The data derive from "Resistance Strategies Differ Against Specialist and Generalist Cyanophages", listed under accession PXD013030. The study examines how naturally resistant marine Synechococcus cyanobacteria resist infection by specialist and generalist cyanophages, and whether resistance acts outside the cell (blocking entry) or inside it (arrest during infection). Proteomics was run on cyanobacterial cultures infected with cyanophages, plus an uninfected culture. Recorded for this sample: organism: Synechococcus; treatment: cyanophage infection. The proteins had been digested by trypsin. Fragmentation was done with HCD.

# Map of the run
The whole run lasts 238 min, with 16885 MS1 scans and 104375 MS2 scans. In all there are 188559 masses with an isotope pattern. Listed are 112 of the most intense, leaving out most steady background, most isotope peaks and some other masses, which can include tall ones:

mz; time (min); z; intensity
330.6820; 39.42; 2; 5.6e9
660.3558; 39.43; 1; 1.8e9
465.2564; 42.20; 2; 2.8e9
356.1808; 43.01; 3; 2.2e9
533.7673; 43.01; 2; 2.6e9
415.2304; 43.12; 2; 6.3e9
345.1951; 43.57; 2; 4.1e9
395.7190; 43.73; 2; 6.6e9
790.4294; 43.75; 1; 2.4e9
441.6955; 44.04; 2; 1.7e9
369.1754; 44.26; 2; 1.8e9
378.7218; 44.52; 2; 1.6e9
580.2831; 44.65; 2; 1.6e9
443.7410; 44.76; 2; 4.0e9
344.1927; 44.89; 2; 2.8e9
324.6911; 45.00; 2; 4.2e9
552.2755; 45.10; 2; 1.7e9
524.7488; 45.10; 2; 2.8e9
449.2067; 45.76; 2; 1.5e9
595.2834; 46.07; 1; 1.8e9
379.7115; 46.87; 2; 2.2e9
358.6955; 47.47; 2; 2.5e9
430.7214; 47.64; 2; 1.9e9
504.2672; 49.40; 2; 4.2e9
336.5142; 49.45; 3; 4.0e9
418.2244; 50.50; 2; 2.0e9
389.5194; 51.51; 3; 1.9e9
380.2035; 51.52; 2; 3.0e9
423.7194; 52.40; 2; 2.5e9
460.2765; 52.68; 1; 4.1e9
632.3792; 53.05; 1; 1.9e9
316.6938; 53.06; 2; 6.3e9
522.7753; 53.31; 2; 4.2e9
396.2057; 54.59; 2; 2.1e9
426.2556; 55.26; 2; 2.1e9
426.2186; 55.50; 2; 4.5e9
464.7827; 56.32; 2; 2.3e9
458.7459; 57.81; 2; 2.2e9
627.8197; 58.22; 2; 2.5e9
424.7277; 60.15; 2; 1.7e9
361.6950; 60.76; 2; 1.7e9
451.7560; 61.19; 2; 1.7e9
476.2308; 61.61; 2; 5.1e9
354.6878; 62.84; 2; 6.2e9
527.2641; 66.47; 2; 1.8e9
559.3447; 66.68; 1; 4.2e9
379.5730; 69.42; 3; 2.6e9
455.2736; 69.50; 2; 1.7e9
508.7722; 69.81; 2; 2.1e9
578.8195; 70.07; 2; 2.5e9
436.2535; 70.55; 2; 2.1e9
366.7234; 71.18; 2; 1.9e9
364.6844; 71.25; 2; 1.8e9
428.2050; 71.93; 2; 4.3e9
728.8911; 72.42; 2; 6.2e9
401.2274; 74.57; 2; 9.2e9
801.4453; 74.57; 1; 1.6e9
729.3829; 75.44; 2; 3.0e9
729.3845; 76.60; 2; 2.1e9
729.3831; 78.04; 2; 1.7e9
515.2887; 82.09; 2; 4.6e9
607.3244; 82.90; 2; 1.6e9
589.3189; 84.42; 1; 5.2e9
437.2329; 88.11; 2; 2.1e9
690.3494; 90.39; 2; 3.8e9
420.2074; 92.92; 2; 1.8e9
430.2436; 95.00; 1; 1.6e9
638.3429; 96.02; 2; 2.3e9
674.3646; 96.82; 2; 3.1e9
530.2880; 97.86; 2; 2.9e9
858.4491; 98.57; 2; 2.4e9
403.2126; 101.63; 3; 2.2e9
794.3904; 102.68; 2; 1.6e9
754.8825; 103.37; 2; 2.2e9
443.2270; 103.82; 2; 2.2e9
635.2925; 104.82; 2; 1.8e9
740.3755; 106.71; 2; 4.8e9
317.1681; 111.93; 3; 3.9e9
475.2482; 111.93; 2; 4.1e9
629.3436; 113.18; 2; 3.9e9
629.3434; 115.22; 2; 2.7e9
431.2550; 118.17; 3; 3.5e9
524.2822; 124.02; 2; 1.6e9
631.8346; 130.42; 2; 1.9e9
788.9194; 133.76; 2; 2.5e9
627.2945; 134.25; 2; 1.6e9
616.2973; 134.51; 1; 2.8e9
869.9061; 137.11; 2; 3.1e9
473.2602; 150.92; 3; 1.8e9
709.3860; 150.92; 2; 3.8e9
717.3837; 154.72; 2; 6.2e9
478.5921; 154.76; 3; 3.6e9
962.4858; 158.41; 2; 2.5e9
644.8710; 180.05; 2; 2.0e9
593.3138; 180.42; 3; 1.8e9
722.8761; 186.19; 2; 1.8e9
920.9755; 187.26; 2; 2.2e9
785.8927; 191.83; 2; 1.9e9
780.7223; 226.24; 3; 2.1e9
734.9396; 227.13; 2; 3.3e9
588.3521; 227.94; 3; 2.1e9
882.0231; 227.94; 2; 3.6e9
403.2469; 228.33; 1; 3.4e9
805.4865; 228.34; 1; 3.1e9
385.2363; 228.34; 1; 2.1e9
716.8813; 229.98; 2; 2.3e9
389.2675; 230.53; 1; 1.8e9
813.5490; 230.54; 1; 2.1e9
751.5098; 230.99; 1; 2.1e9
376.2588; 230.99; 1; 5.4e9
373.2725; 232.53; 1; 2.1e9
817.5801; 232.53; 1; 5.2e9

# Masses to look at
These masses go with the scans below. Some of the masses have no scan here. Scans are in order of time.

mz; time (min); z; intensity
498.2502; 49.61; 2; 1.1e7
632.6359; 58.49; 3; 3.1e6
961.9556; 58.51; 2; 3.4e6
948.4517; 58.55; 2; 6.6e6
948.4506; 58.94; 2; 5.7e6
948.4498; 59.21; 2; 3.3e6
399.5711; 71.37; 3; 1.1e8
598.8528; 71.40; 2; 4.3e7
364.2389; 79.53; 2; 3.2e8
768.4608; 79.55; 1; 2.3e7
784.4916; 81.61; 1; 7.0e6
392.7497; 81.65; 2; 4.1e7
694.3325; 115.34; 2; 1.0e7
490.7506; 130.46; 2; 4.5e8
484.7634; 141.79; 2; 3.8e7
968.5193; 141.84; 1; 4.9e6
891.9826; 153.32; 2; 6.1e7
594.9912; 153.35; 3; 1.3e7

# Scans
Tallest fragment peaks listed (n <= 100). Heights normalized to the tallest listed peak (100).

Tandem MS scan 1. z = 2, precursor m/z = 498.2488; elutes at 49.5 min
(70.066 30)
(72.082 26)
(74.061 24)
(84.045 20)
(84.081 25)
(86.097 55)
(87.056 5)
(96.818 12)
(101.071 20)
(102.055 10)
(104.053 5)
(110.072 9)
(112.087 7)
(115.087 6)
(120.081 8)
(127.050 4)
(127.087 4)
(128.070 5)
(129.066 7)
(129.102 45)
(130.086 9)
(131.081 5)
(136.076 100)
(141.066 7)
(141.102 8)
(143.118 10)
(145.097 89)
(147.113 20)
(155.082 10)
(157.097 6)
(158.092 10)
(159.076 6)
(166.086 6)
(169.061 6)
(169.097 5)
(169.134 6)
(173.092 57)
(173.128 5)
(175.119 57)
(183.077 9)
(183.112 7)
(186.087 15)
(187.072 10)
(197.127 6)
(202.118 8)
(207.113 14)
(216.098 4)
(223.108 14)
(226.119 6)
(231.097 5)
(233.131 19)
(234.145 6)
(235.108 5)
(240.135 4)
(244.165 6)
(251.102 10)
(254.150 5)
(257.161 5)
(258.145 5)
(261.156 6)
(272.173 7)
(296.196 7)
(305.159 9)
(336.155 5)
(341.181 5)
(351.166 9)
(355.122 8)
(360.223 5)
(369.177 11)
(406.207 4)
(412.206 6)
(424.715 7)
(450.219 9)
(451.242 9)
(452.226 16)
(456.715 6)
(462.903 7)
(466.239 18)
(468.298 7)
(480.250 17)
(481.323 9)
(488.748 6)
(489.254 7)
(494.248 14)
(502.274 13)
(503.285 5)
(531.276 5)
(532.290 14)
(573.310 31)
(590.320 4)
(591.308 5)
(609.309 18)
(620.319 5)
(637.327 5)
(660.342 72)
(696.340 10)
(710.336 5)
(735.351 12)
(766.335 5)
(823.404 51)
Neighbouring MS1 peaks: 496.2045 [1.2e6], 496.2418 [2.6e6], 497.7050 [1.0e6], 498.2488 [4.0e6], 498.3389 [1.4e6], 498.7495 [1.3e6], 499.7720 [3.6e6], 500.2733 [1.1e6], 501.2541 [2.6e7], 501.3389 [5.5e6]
Peak labels:
  72.082 imm V
  74.061 a1
  87.056 imm N
  112.087 imm R-NH3
  131.081 int. SA-CO
  136.076 imm Y
  141.066 int. SA-H2O
  145.097 a2
  155.082 b2-H2O
  158.092 y1-NH3
  159.076 int. SA
  173.092 b2
  175.119 y1
  186.087 int. AN
  207.113 int. AY-CO
  223.108 int. YS-CO
  235.108 int. AY
  251.102 int. YS
  257.161 y2-NH3
  336.155 b3
  412.206 y7++
  502.274 y4
  573.310 y5
  660.342 y6
  823.404 y7
First choice: TAYSANNVR
ID confidence: near certain

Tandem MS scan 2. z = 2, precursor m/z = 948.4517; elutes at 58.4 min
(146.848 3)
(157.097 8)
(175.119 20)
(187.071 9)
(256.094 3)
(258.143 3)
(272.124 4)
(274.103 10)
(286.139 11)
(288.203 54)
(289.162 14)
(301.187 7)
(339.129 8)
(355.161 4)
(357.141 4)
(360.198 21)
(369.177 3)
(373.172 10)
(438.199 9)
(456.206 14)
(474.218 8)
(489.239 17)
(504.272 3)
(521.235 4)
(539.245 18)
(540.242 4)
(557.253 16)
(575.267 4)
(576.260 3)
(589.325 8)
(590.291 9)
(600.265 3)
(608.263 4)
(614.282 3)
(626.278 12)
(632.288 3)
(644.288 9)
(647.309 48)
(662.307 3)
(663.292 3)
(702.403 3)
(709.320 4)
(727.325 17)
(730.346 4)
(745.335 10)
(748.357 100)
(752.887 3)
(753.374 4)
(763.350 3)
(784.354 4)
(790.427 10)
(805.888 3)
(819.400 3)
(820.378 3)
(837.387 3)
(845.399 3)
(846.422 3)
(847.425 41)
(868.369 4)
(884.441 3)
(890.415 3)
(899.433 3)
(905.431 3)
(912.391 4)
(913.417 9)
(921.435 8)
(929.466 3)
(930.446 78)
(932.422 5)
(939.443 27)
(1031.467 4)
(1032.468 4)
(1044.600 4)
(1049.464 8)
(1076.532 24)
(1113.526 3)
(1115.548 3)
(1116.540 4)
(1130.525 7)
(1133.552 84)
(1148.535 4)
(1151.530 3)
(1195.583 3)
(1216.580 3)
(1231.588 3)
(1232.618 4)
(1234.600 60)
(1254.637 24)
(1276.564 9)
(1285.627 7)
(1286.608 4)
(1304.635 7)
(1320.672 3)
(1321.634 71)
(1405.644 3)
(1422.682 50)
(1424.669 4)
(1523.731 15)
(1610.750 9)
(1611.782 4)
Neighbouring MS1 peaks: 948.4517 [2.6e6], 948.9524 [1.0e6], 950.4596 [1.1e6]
Peak labels:
  157.097 b2
  175.119 y1
  187.071 int. GE
  256.094 int. GES-H2O
  258.143 a3
  274.103 int. GES
  286.139 b3
  289.162 y2
  355.161 b4-H2O
  360.198 y3
  373.172 b4
  456.206 b5-H2O
  474.218 b5
  489.239 y4
  557.253 b6-H2O
  575.267 b6
  590.291 y5
  644.288 b7-H2O
  647.309 y6
  730.346 y7-H2O
  745.335 b8-H2O
  748.357 y7
  763.350 b8
  805.888 y16++
  847.425 y8
  939.443 p-H2O++
  1031.467 b11-H2O
  1032.468 b11-H2O iso1
  1049.464 b11
  1076.532 y10
  1115.548 y11-H2O
  1116.540 y11-NH3
  1130.525 b12-H2O
  1133.552 y11
  1148.535 b12
  1216.580 y12-H2O
  1231.588 b13-H2O
  1234.600 y12
  1321.634 y13
  1405.644 y14-NH3
  1422.682 y14
  1523.731 y15
  1610.750 y16
First choice: VGESTTSTGQTVTGTQ(+0.98)ANR
ID confidence: near certain

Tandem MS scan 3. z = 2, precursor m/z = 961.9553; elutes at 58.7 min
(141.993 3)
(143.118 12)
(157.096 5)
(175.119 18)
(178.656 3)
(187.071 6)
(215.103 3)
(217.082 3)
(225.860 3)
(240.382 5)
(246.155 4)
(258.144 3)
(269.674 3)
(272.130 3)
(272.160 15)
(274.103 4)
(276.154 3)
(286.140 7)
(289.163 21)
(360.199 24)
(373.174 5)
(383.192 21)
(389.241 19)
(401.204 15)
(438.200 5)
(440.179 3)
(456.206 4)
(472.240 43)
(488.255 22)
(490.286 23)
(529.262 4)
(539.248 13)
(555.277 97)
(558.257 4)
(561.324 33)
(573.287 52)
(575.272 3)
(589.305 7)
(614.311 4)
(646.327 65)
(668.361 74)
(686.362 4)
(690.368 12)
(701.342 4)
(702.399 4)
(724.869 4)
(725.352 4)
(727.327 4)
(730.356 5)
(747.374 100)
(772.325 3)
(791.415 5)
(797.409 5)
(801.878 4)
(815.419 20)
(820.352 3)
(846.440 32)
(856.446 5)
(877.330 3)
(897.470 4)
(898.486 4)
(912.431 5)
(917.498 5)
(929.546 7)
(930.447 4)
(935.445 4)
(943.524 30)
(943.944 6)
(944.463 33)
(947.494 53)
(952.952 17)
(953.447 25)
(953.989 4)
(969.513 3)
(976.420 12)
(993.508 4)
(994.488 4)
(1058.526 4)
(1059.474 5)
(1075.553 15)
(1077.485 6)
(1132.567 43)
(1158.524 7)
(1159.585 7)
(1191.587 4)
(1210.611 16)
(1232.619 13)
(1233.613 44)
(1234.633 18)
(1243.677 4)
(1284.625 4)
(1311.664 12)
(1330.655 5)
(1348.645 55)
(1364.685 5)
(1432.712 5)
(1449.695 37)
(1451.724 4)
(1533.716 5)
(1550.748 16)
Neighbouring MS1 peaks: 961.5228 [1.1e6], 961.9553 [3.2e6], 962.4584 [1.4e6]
Against scan 2, this peptide measures about 27.01 Da heavier. Recurring here: scan 2's b2, b3, b4, b6, y1, y2 and y3. Shifted by that mass: that scan's y13 to 1348.645, y14 to 1449.695, y15 to 1550.748.
Peak labels:
  157.096 b2
  175.119 y1
  187.071 int. GE
  217.082 int. ES
  258.144 a3
  272.130 y2-NH3
  274.103 int. GES
  286.140 b3
  289.163 y2
  360.199 y3
  373.174 b4
  456.206 b5-H2O
  488.255 y4
  575.272 b6
  589.305 y5
  646.327 y6
  725.352 y14++
  730.356 y7-NH3
  747.374 y7
  846.440 y8
  912.431 y18++
  947.494 y9
  952.952 p-H2O++
  953.447 p-NH3++
  976.420 b10
  1058.526 y10-NH3
  1059.474 b11-H2O
  1075.553 y10
  1077.485 b11
  1132.567 y11
  1158.524 b12-H2O
  1233.613 y12
  1330.655 y13-H2O
  1348.645 y13
  1449.695 y14
  1533.716 y15-NH3
  1550.748 y15
First choice: VGESTTS(+27.99)TGQTVTGTQANR
ID confidence: very likely

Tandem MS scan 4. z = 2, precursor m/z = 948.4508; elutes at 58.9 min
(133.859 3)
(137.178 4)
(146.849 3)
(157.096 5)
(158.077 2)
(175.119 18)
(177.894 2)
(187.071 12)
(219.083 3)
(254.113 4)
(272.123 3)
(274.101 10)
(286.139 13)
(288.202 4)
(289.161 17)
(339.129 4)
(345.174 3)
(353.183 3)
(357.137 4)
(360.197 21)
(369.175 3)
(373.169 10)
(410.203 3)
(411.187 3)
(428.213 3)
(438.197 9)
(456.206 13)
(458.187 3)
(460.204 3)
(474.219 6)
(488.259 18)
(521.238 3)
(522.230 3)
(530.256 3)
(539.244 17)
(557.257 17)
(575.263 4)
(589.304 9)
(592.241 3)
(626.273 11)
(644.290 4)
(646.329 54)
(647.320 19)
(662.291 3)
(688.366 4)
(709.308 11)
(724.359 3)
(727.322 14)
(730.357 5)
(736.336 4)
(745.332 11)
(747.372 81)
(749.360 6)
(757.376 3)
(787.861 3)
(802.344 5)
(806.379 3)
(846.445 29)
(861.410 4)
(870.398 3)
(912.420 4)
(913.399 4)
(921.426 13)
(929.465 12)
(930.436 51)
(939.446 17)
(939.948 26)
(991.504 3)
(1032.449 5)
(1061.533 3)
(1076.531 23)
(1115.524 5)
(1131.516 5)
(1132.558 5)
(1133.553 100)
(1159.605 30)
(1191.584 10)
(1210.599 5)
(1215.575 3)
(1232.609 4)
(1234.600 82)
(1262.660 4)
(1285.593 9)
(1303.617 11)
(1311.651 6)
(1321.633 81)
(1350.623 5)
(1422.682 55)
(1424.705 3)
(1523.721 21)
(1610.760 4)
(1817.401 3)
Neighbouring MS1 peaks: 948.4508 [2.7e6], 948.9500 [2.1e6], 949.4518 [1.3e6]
Same precursor as scan 2 and at about the same time. A modification may sit on another residue here, which would move the fragments between the two sites. Recurring here: that scan's y3, y10, y11, y12, y13, y14, y15 and y16.
Peak labels:
  157.096 b2
  175.119 y1
  187.071 int. GE
  274.101 int. GES
  286.139 b3
  289.161 y2
  345.174 a4
  360.197 y3
  373.169 b4
  456.206 b5-H2O
  474.219 b5
  488.259 y4
  530.256 y10-NH3++
  557.257 b6-H2O
  575.263 b6
  589.304 y5
  644.290 b7-H2O
  646.329 y6
  662.291 b7
  745.332 b8-H2O
  747.372 y7
  846.445 y8
  870.398 y17++
  939.446 p-H2O++
  939.948 p-H2O++ iso1
  1032.449 b11-H2O
  1076.531 y10
  1131.516 b12-H2O
  1133.553 y11
  1234.600 y12
  1303.617 y13-H2O
  1321.633 y13
  1422.682 y14
  1523.721 y15
  1610.760 y16
First choice: VGESTTSTGQ(+0.98)TVTGTQANR
ID confidence: near certain

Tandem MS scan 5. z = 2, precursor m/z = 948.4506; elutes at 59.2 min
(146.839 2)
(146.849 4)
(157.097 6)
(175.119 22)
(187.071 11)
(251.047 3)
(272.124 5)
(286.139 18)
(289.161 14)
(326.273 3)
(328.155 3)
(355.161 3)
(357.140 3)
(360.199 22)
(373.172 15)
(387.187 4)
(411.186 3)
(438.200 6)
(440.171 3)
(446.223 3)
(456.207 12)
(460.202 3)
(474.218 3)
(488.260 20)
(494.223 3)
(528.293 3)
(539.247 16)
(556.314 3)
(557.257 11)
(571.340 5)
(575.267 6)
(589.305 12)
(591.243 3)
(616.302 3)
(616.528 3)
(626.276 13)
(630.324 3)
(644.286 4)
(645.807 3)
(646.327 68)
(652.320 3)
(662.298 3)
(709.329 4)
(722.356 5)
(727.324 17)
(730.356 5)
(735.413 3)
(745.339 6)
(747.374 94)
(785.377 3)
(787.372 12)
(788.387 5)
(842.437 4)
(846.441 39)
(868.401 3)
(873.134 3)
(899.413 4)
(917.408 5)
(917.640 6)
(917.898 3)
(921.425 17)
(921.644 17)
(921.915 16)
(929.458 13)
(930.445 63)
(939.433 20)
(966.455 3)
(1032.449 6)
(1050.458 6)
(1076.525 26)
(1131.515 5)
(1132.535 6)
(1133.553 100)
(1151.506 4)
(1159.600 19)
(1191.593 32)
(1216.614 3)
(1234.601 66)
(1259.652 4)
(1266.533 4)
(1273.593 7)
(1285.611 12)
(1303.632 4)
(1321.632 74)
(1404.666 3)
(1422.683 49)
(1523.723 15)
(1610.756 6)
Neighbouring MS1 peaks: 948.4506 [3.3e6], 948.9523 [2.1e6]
The same precursor as scan 4 and at about the same time. The peaks in common include that scan's y8, y10, y11, y12, y13, y14, y15 and y16.
Peak labels:
  157.097 b2
  175.119 y1
  187.071 int. GE
  286.139 b3
  289.161 y2
  355.161 b4-H2O
  360.199 y3
  373.172 b4
  387.187 int. GQ(+0.98)TV
  446.223 a5
  456.207 b5-H2O
  474.218 b5
  488.260 y4
  557.257 b6-H2O
  575.267 b6
  589.305 y5
  644.286 b7-H2O
  646.327 y6
  652.320 y13-H2O++
  662.298 b7
  745.339 b8-H2O
  747.374 y7
  846.441 y8
  1032.449 b11-H2O
  1050.458 b11
  1076.525 y10
  1131.515 b12-H2O
  1133.553 y11
  1234.601 y12
  1303.632 y13-H2O
  1321.632 y13
  1404.666 y14-H2O
  1422.683 y14
  1523.723 y15
  1610.756 y16
First choice: VGESTTSTGQ(+0.98)TVTGTQANR
ID confidence: very likely

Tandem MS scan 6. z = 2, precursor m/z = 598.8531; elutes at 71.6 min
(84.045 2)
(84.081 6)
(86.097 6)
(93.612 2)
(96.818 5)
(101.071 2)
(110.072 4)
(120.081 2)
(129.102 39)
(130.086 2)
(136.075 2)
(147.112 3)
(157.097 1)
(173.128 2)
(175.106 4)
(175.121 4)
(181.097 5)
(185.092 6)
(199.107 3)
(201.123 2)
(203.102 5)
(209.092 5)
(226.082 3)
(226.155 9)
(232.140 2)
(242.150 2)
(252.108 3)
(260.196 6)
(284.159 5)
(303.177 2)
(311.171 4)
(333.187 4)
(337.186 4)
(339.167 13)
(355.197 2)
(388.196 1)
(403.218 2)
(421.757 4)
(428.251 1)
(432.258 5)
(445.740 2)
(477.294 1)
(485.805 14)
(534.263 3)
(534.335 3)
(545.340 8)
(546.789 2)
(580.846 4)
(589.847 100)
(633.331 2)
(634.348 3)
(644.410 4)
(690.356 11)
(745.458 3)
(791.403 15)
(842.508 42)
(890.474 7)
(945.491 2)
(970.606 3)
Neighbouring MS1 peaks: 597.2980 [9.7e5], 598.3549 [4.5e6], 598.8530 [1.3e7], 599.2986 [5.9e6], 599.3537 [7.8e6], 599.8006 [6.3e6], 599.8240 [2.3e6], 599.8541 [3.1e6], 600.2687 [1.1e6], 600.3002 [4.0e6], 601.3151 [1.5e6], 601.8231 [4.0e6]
Peak labels:
  84.045 imm E-H2O
  84.081 imm K-NH3
  86.097 imm L/I
  173.128 int. TV-CO
  175.121 y1
  199.107 a2
  201.123 int. TV
  209.092 b2-H2O
  226.155 int. PK
  333.187 y3
  337.186 b3-H2O
  355.197 b3
  421.757 y8++
  432.258 y4
  477.294 y9-NH3++
  485.805 y9++
  534.335 y10++
  545.340 y5
  589.847 p-H2O++
  634.348 b6-H2O
  644.410 y6
  745.458 y7
  842.508 y8
  970.606 y9
First choice: EPKPTVLVSAR
ID confidence: near certain

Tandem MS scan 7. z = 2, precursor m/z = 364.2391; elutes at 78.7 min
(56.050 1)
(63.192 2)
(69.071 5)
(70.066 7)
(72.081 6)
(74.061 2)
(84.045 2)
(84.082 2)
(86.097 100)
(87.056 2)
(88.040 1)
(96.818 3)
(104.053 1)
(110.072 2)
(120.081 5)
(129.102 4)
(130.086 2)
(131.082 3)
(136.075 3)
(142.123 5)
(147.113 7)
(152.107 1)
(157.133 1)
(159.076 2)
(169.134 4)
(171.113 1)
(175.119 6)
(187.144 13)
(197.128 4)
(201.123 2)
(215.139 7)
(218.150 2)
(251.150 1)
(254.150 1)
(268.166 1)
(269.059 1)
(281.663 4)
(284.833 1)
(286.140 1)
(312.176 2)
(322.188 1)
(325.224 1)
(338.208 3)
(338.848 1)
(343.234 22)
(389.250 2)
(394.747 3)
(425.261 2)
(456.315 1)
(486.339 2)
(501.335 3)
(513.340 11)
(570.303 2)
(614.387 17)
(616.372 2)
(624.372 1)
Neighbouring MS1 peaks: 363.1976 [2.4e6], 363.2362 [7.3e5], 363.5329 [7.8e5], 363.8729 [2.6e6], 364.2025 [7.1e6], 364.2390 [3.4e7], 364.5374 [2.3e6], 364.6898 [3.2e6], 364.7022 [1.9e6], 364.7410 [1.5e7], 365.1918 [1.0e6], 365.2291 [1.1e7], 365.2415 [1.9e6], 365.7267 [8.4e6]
Peak labels:
  70.066 imm P
  72.081 imm V
  74.061 imm T
  84.082 imm K-NH3
  86.097 imm L/I
  129.102 y1-H2O
  130.086 y1-NH3
  131.082 int. TG-CO
  147.113 y1
  159.076 int. TG
  171.113 int. GL
  187.144 a2
  197.128 b2-H2O
  215.139 b2
  254.150 b3-H2O
  268.166 int. GLP
  325.224 y3-H2O
  343.234 y3
  456.315 y4
  513.340 y5
  614.387 y6
First choice: ITGLPVK
ID confidence: near certain

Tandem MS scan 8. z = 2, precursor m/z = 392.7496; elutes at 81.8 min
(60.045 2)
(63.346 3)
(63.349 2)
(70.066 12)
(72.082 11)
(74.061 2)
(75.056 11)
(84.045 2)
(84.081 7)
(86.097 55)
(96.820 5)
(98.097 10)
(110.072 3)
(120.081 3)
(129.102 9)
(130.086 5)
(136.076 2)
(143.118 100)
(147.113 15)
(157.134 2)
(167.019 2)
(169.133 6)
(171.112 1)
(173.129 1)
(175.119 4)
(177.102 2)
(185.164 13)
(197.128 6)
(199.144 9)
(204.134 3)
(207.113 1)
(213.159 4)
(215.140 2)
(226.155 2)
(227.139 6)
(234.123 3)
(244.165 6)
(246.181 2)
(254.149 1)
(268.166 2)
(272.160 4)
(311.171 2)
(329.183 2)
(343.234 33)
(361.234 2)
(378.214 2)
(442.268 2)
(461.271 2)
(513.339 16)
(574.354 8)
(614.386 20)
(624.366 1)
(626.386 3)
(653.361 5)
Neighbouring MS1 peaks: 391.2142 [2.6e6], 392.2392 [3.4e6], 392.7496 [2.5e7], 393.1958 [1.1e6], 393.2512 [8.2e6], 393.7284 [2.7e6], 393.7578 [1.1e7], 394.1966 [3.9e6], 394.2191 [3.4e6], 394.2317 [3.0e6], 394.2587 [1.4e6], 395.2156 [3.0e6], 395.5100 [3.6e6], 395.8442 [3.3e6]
Against scan 7, this peptide measures about 57.02 Da heavier. Recurring here: that scan's y1, y3, y5 and y6. Moved by the same mass: scan 7's b2 to 272.160.
Peak labels:
  70.066 imm P
  72.082 imm V
  74.061 imm T
  84.081 imm K-NH3
  86.097 imm L/I
  129.102 y1-H2O
  130.086 y1-NH3
  143.118 a1
  147.113 y1
  169.133 int. PV-CO
  171.112 b1
  197.128 int. PV
  244.165 a2
  246.181 y2
  254.149 b2-H2O
  268.166 int. GLP
  272.160 b2
  311.171 b3-H2O
  329.183 b3
  343.234 y3
  442.268 b4
  513.339 y5
  614.386 y6
First choice: (+57.02)-ITGLPVK
ID confidence: very likely

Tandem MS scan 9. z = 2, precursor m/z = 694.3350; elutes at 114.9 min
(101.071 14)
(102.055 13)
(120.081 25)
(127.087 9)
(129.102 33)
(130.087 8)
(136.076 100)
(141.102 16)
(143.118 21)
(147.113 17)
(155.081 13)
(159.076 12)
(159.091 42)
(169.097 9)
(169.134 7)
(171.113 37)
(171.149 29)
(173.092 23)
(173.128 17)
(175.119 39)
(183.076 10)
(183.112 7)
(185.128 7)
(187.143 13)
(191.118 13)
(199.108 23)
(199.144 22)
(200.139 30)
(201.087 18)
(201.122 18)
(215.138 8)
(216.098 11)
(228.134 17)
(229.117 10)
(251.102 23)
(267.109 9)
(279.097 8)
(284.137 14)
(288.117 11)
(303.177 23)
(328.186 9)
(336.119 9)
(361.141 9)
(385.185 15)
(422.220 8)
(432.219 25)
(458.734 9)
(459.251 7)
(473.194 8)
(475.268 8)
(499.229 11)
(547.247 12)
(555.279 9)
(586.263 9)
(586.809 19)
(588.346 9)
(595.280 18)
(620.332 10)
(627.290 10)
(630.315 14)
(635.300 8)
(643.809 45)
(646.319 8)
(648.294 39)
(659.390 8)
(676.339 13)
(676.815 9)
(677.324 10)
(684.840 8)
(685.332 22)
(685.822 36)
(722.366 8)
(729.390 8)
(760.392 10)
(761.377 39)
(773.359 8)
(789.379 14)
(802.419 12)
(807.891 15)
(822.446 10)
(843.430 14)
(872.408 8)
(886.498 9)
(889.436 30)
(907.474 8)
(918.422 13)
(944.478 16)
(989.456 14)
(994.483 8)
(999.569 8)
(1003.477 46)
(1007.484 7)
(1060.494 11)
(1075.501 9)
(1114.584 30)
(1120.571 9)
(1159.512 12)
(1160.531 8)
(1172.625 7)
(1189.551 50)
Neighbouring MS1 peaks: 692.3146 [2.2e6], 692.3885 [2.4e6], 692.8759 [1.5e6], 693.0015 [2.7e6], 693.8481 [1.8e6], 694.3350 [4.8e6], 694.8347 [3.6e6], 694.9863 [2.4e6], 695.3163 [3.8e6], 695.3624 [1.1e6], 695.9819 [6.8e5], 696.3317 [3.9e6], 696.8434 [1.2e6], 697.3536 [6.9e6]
Peak labels:
  101.071 imm Q
  102.055 imm E
  159.091 imm W
  171.113 a2
  175.119 y1
  199.108 b2
  303.177 y2
  385.185 b3
  432.219 y3
  499.229 b4
  547.247 y4
  595.280 y9++
  627.290 b5
  635.300 y10-NH3++
  643.809 y10++
  648.294 y5
  685.332 p-H2O++
  685.822 p-NH3++
  722.366 b6-H2O
  761.377 y6
  872.408 y7-NH3
  889.436 y7
  1003.477 y8
  1189.551 y9
First choice: TPWNQLTDEQR
ID confidence: near certain

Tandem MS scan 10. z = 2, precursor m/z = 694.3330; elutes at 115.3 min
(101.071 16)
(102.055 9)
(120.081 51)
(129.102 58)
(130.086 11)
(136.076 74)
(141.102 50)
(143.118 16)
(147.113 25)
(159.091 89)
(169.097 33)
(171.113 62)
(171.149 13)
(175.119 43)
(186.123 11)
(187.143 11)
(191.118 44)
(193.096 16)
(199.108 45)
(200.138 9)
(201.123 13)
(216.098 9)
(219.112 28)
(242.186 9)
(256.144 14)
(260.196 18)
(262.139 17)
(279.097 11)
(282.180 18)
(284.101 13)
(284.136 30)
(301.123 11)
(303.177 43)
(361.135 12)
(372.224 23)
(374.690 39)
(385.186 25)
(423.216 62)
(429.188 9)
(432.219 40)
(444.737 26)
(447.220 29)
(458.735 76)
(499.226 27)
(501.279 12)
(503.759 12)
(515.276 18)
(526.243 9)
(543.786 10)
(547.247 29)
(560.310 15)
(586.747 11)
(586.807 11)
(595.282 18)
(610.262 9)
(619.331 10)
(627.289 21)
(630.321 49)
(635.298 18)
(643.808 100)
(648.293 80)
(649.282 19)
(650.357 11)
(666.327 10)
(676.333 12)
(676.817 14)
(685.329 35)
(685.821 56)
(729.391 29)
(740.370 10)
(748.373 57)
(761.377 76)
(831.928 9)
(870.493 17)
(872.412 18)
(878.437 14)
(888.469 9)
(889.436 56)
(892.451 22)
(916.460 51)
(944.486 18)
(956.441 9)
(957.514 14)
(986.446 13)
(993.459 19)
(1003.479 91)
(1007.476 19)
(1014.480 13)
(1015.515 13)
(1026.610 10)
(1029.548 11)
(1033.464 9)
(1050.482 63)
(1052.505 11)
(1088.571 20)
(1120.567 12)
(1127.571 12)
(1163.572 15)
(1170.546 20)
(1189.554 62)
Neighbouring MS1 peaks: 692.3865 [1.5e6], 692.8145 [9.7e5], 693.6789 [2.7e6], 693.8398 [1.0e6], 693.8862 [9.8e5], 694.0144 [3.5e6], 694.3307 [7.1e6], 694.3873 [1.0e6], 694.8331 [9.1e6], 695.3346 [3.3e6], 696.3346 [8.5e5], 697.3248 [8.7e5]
Same precursor as scan 9 and at about the same time. Recurring here: that scan's y4, y5, y6, y7, y8, y9, y9++ and y10++.
Peak labels:
  101.071 imm Q
  102.055 imm E
  159.091 imm W
  171.113 a2
  175.119 y1
  199.108 b2
  303.177 y2
  385.186 b3
  429.188 int. WNQ
  432.219 y3
  499.226 b4
  526.243 int. PWNQ
  547.247 y4
  595.282 y9++
  610.262 b5-NH3
  627.289 b5
  635.298 y10-NH3++
  643.808 y10++
  648.293 y5
  685.329 p-H2O++
  685.821 p-NH3++
  740.370 b6
  761.377 y6
  872.412 y7-NH3
  889.436 y7
  956.441 b8
  986.446 y8-NH3
  1003.479 y8
  1189.554 y9
First choice: TPWNQLTDEQR
ID confidence: near certain

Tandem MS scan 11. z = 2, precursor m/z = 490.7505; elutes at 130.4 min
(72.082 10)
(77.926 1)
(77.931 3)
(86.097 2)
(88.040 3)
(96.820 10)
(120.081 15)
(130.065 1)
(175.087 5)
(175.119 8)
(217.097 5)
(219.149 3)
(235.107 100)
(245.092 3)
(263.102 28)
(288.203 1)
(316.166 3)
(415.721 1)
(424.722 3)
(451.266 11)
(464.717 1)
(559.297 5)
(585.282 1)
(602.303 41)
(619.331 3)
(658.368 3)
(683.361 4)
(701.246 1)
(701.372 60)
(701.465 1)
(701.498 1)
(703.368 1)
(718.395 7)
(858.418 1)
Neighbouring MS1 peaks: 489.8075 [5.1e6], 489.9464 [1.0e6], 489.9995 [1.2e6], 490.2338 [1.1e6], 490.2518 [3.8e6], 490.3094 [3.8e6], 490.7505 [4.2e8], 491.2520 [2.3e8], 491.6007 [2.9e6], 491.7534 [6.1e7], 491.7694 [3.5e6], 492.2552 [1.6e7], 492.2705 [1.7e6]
Peak labels: none made
First choice: unknown

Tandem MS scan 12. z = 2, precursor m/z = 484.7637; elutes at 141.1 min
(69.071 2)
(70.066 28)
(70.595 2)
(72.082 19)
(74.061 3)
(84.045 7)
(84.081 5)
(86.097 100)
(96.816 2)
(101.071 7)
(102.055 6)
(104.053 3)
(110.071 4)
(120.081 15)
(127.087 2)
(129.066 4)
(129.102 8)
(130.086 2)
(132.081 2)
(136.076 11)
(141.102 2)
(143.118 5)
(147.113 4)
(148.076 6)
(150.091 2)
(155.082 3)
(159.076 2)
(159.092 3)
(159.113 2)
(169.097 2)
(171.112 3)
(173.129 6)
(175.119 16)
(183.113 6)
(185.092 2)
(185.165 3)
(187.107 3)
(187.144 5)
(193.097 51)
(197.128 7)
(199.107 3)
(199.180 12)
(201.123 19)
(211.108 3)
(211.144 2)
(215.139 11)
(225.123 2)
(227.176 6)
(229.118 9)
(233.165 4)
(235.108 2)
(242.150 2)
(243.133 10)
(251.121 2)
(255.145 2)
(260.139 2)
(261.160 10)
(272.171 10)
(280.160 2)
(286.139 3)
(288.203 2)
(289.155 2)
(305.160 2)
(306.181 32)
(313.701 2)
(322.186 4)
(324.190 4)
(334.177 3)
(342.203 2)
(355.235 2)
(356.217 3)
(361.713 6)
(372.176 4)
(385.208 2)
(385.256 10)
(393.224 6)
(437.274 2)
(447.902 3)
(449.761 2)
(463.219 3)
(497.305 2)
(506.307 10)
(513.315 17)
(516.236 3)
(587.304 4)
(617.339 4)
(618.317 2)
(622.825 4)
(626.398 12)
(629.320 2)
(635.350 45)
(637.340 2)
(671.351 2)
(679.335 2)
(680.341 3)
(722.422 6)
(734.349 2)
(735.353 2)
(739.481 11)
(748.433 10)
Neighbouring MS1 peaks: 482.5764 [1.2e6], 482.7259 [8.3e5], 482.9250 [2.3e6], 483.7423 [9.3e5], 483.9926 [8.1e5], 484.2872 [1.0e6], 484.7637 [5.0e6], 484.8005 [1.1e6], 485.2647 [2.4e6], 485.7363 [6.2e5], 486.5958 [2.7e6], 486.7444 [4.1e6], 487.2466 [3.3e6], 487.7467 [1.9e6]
Peak labels:
  84.045 imm E-H2O
  86.097 imm L/I
  102.055 imm E
  120.081 imm F
  136.076 imm Y
  175.119 y1
  193.097 a1
  215.139 int. IE-CO
  225.123 int. IE-H2O
  243.133 int. IE
  305.160 y2-NH3
  306.181 a2
  322.186 y2
  334.177 b2
  356.217 int. IEL
  393.224 y3
  463.219 b3
  506.307 y4
  617.339 y5-H2O
  618.317 y5-NH3
  635.350 y5
  748.433 y6
First choice: (+57.02)-YIELAFR
ID confidence: very likely

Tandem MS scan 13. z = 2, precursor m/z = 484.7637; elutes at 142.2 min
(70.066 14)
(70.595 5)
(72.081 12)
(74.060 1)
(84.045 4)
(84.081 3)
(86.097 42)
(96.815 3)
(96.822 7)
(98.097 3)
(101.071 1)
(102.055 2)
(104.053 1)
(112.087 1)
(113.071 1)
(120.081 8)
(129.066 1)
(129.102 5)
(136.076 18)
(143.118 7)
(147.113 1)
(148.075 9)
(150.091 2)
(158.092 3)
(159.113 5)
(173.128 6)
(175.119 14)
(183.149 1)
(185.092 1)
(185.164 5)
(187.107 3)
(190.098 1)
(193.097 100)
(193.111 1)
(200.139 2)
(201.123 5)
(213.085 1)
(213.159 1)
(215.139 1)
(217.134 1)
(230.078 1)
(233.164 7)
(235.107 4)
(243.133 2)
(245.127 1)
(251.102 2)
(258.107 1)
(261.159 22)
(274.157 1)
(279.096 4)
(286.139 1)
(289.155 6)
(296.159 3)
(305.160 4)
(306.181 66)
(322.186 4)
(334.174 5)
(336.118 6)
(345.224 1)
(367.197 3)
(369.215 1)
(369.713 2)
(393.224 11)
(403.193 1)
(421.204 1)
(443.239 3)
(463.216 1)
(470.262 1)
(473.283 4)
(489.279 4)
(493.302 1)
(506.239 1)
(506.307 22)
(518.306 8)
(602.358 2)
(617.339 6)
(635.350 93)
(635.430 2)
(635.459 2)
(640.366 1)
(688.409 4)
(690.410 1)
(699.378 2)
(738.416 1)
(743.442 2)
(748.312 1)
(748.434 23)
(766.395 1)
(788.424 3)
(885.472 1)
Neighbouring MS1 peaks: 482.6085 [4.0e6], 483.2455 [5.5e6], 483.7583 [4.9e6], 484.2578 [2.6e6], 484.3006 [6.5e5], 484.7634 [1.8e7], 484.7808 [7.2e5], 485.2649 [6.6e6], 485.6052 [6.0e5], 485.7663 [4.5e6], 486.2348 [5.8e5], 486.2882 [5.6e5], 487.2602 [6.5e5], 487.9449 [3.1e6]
The same precursor as scan 12. Recurring here: scan 12's b2, b3, y1, y2, y3, y4, y5 and y6.
Peak labels:
  84.045 imm E-H2O
  86.097 imm L/I
  102.055 imm E
  112.087 imm R-NH3
  120.081 imm F
  136.076 imm Y
  158.092 y1-NH3
  175.119 y1
  193.097 a1
  215.139 int. IE-CO
  243.133 int. IE
  305.160 y2-NH3
  306.181 a2
  322.186 y2
  334.174 b2
  393.224 y3
  463.216 b3
  489.279 y4-NH3
  506.307 y4
  617.339 y5-H2O
  635.350 y5
  748.434 y6
First choice: (+57.02)-YIELAFR
ID confidence: very likely

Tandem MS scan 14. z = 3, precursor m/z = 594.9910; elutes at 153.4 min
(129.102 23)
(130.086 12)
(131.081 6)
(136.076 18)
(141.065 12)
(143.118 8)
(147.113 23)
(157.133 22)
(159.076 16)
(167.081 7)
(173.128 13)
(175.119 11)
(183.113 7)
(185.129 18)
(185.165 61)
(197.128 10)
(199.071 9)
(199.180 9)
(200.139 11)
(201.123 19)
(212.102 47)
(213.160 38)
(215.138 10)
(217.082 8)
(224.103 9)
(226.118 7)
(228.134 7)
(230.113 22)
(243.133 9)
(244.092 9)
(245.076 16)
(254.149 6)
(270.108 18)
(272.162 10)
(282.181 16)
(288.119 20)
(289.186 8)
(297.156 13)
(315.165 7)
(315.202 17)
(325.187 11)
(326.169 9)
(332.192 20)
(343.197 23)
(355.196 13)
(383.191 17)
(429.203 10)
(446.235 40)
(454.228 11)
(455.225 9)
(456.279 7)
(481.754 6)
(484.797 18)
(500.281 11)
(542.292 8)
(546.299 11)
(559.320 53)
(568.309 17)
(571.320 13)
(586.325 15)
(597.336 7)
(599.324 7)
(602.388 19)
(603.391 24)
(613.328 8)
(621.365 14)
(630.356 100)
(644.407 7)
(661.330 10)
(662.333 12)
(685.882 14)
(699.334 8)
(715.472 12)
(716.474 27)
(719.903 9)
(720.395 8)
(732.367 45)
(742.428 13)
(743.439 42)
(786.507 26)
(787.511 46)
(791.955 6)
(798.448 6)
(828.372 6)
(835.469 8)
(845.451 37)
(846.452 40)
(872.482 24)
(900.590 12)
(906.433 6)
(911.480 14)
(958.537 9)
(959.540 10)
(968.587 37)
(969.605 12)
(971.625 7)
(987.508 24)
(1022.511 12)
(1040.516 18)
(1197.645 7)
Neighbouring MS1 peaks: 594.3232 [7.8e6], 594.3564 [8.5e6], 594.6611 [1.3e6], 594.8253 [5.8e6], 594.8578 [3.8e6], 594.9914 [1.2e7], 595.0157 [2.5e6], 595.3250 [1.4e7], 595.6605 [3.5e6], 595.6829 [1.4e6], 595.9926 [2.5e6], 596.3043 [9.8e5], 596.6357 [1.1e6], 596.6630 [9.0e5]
Peak labels:
  129.102 y1-H2O
  130.086 y1-NH3
  147.113 y1
  185.165 a2
  213.160 b2
  315.165 y3-NH3
  326.169 int. PLD
  332.192 y3
  383.191 int. GPLD
  446.235 y4
  542.292 y5-NH3
  559.320 y5
  568.309 b7-H2O
  599.324 y11++
  613.328 y6-NH3
  630.356 y6
  743.439 y7
  872.482 y8
  911.480 b10
  987.508 y9
  1022.511 b11-H2O
  1040.516 b11
  1197.645 y11
First choice: LVTGGTGPLDELAINGQK
ID confidence: near certain

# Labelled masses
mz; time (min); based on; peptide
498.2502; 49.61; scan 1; TAYSANNVR
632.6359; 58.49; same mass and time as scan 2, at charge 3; VGESTTSTGQTVTGTQ(+0.98)ANR
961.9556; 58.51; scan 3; VGESTTS(+27.99)TGQTVTGTQANR
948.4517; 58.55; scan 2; VGESTTSTGQTVTGTQ(+0.98)ANR
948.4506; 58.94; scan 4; VGESTTSTGQ(+0.98)TVTGTQANR
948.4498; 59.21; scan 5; VGESTTSTGQ(+0.98)TVTGTQANR
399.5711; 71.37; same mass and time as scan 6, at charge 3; EPKPTVLVSAR
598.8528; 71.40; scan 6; EPKPTVLVSAR
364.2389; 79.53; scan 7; ITGLPVK
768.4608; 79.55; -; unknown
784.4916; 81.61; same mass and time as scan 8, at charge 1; (+57.02)-ITGLPVK
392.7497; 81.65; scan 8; (+57.02)-ITGLPVK
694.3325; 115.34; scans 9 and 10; TPWNQLTDEQR
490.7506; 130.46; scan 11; unknown
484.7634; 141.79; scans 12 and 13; (+57.02)-YIELAFR
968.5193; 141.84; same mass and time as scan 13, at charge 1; (+57.02)-YIELAFR
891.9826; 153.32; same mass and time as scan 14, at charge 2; LVTGGTGPLDELAINGQK
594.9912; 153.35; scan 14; LVTGGTGPLDELAINGQK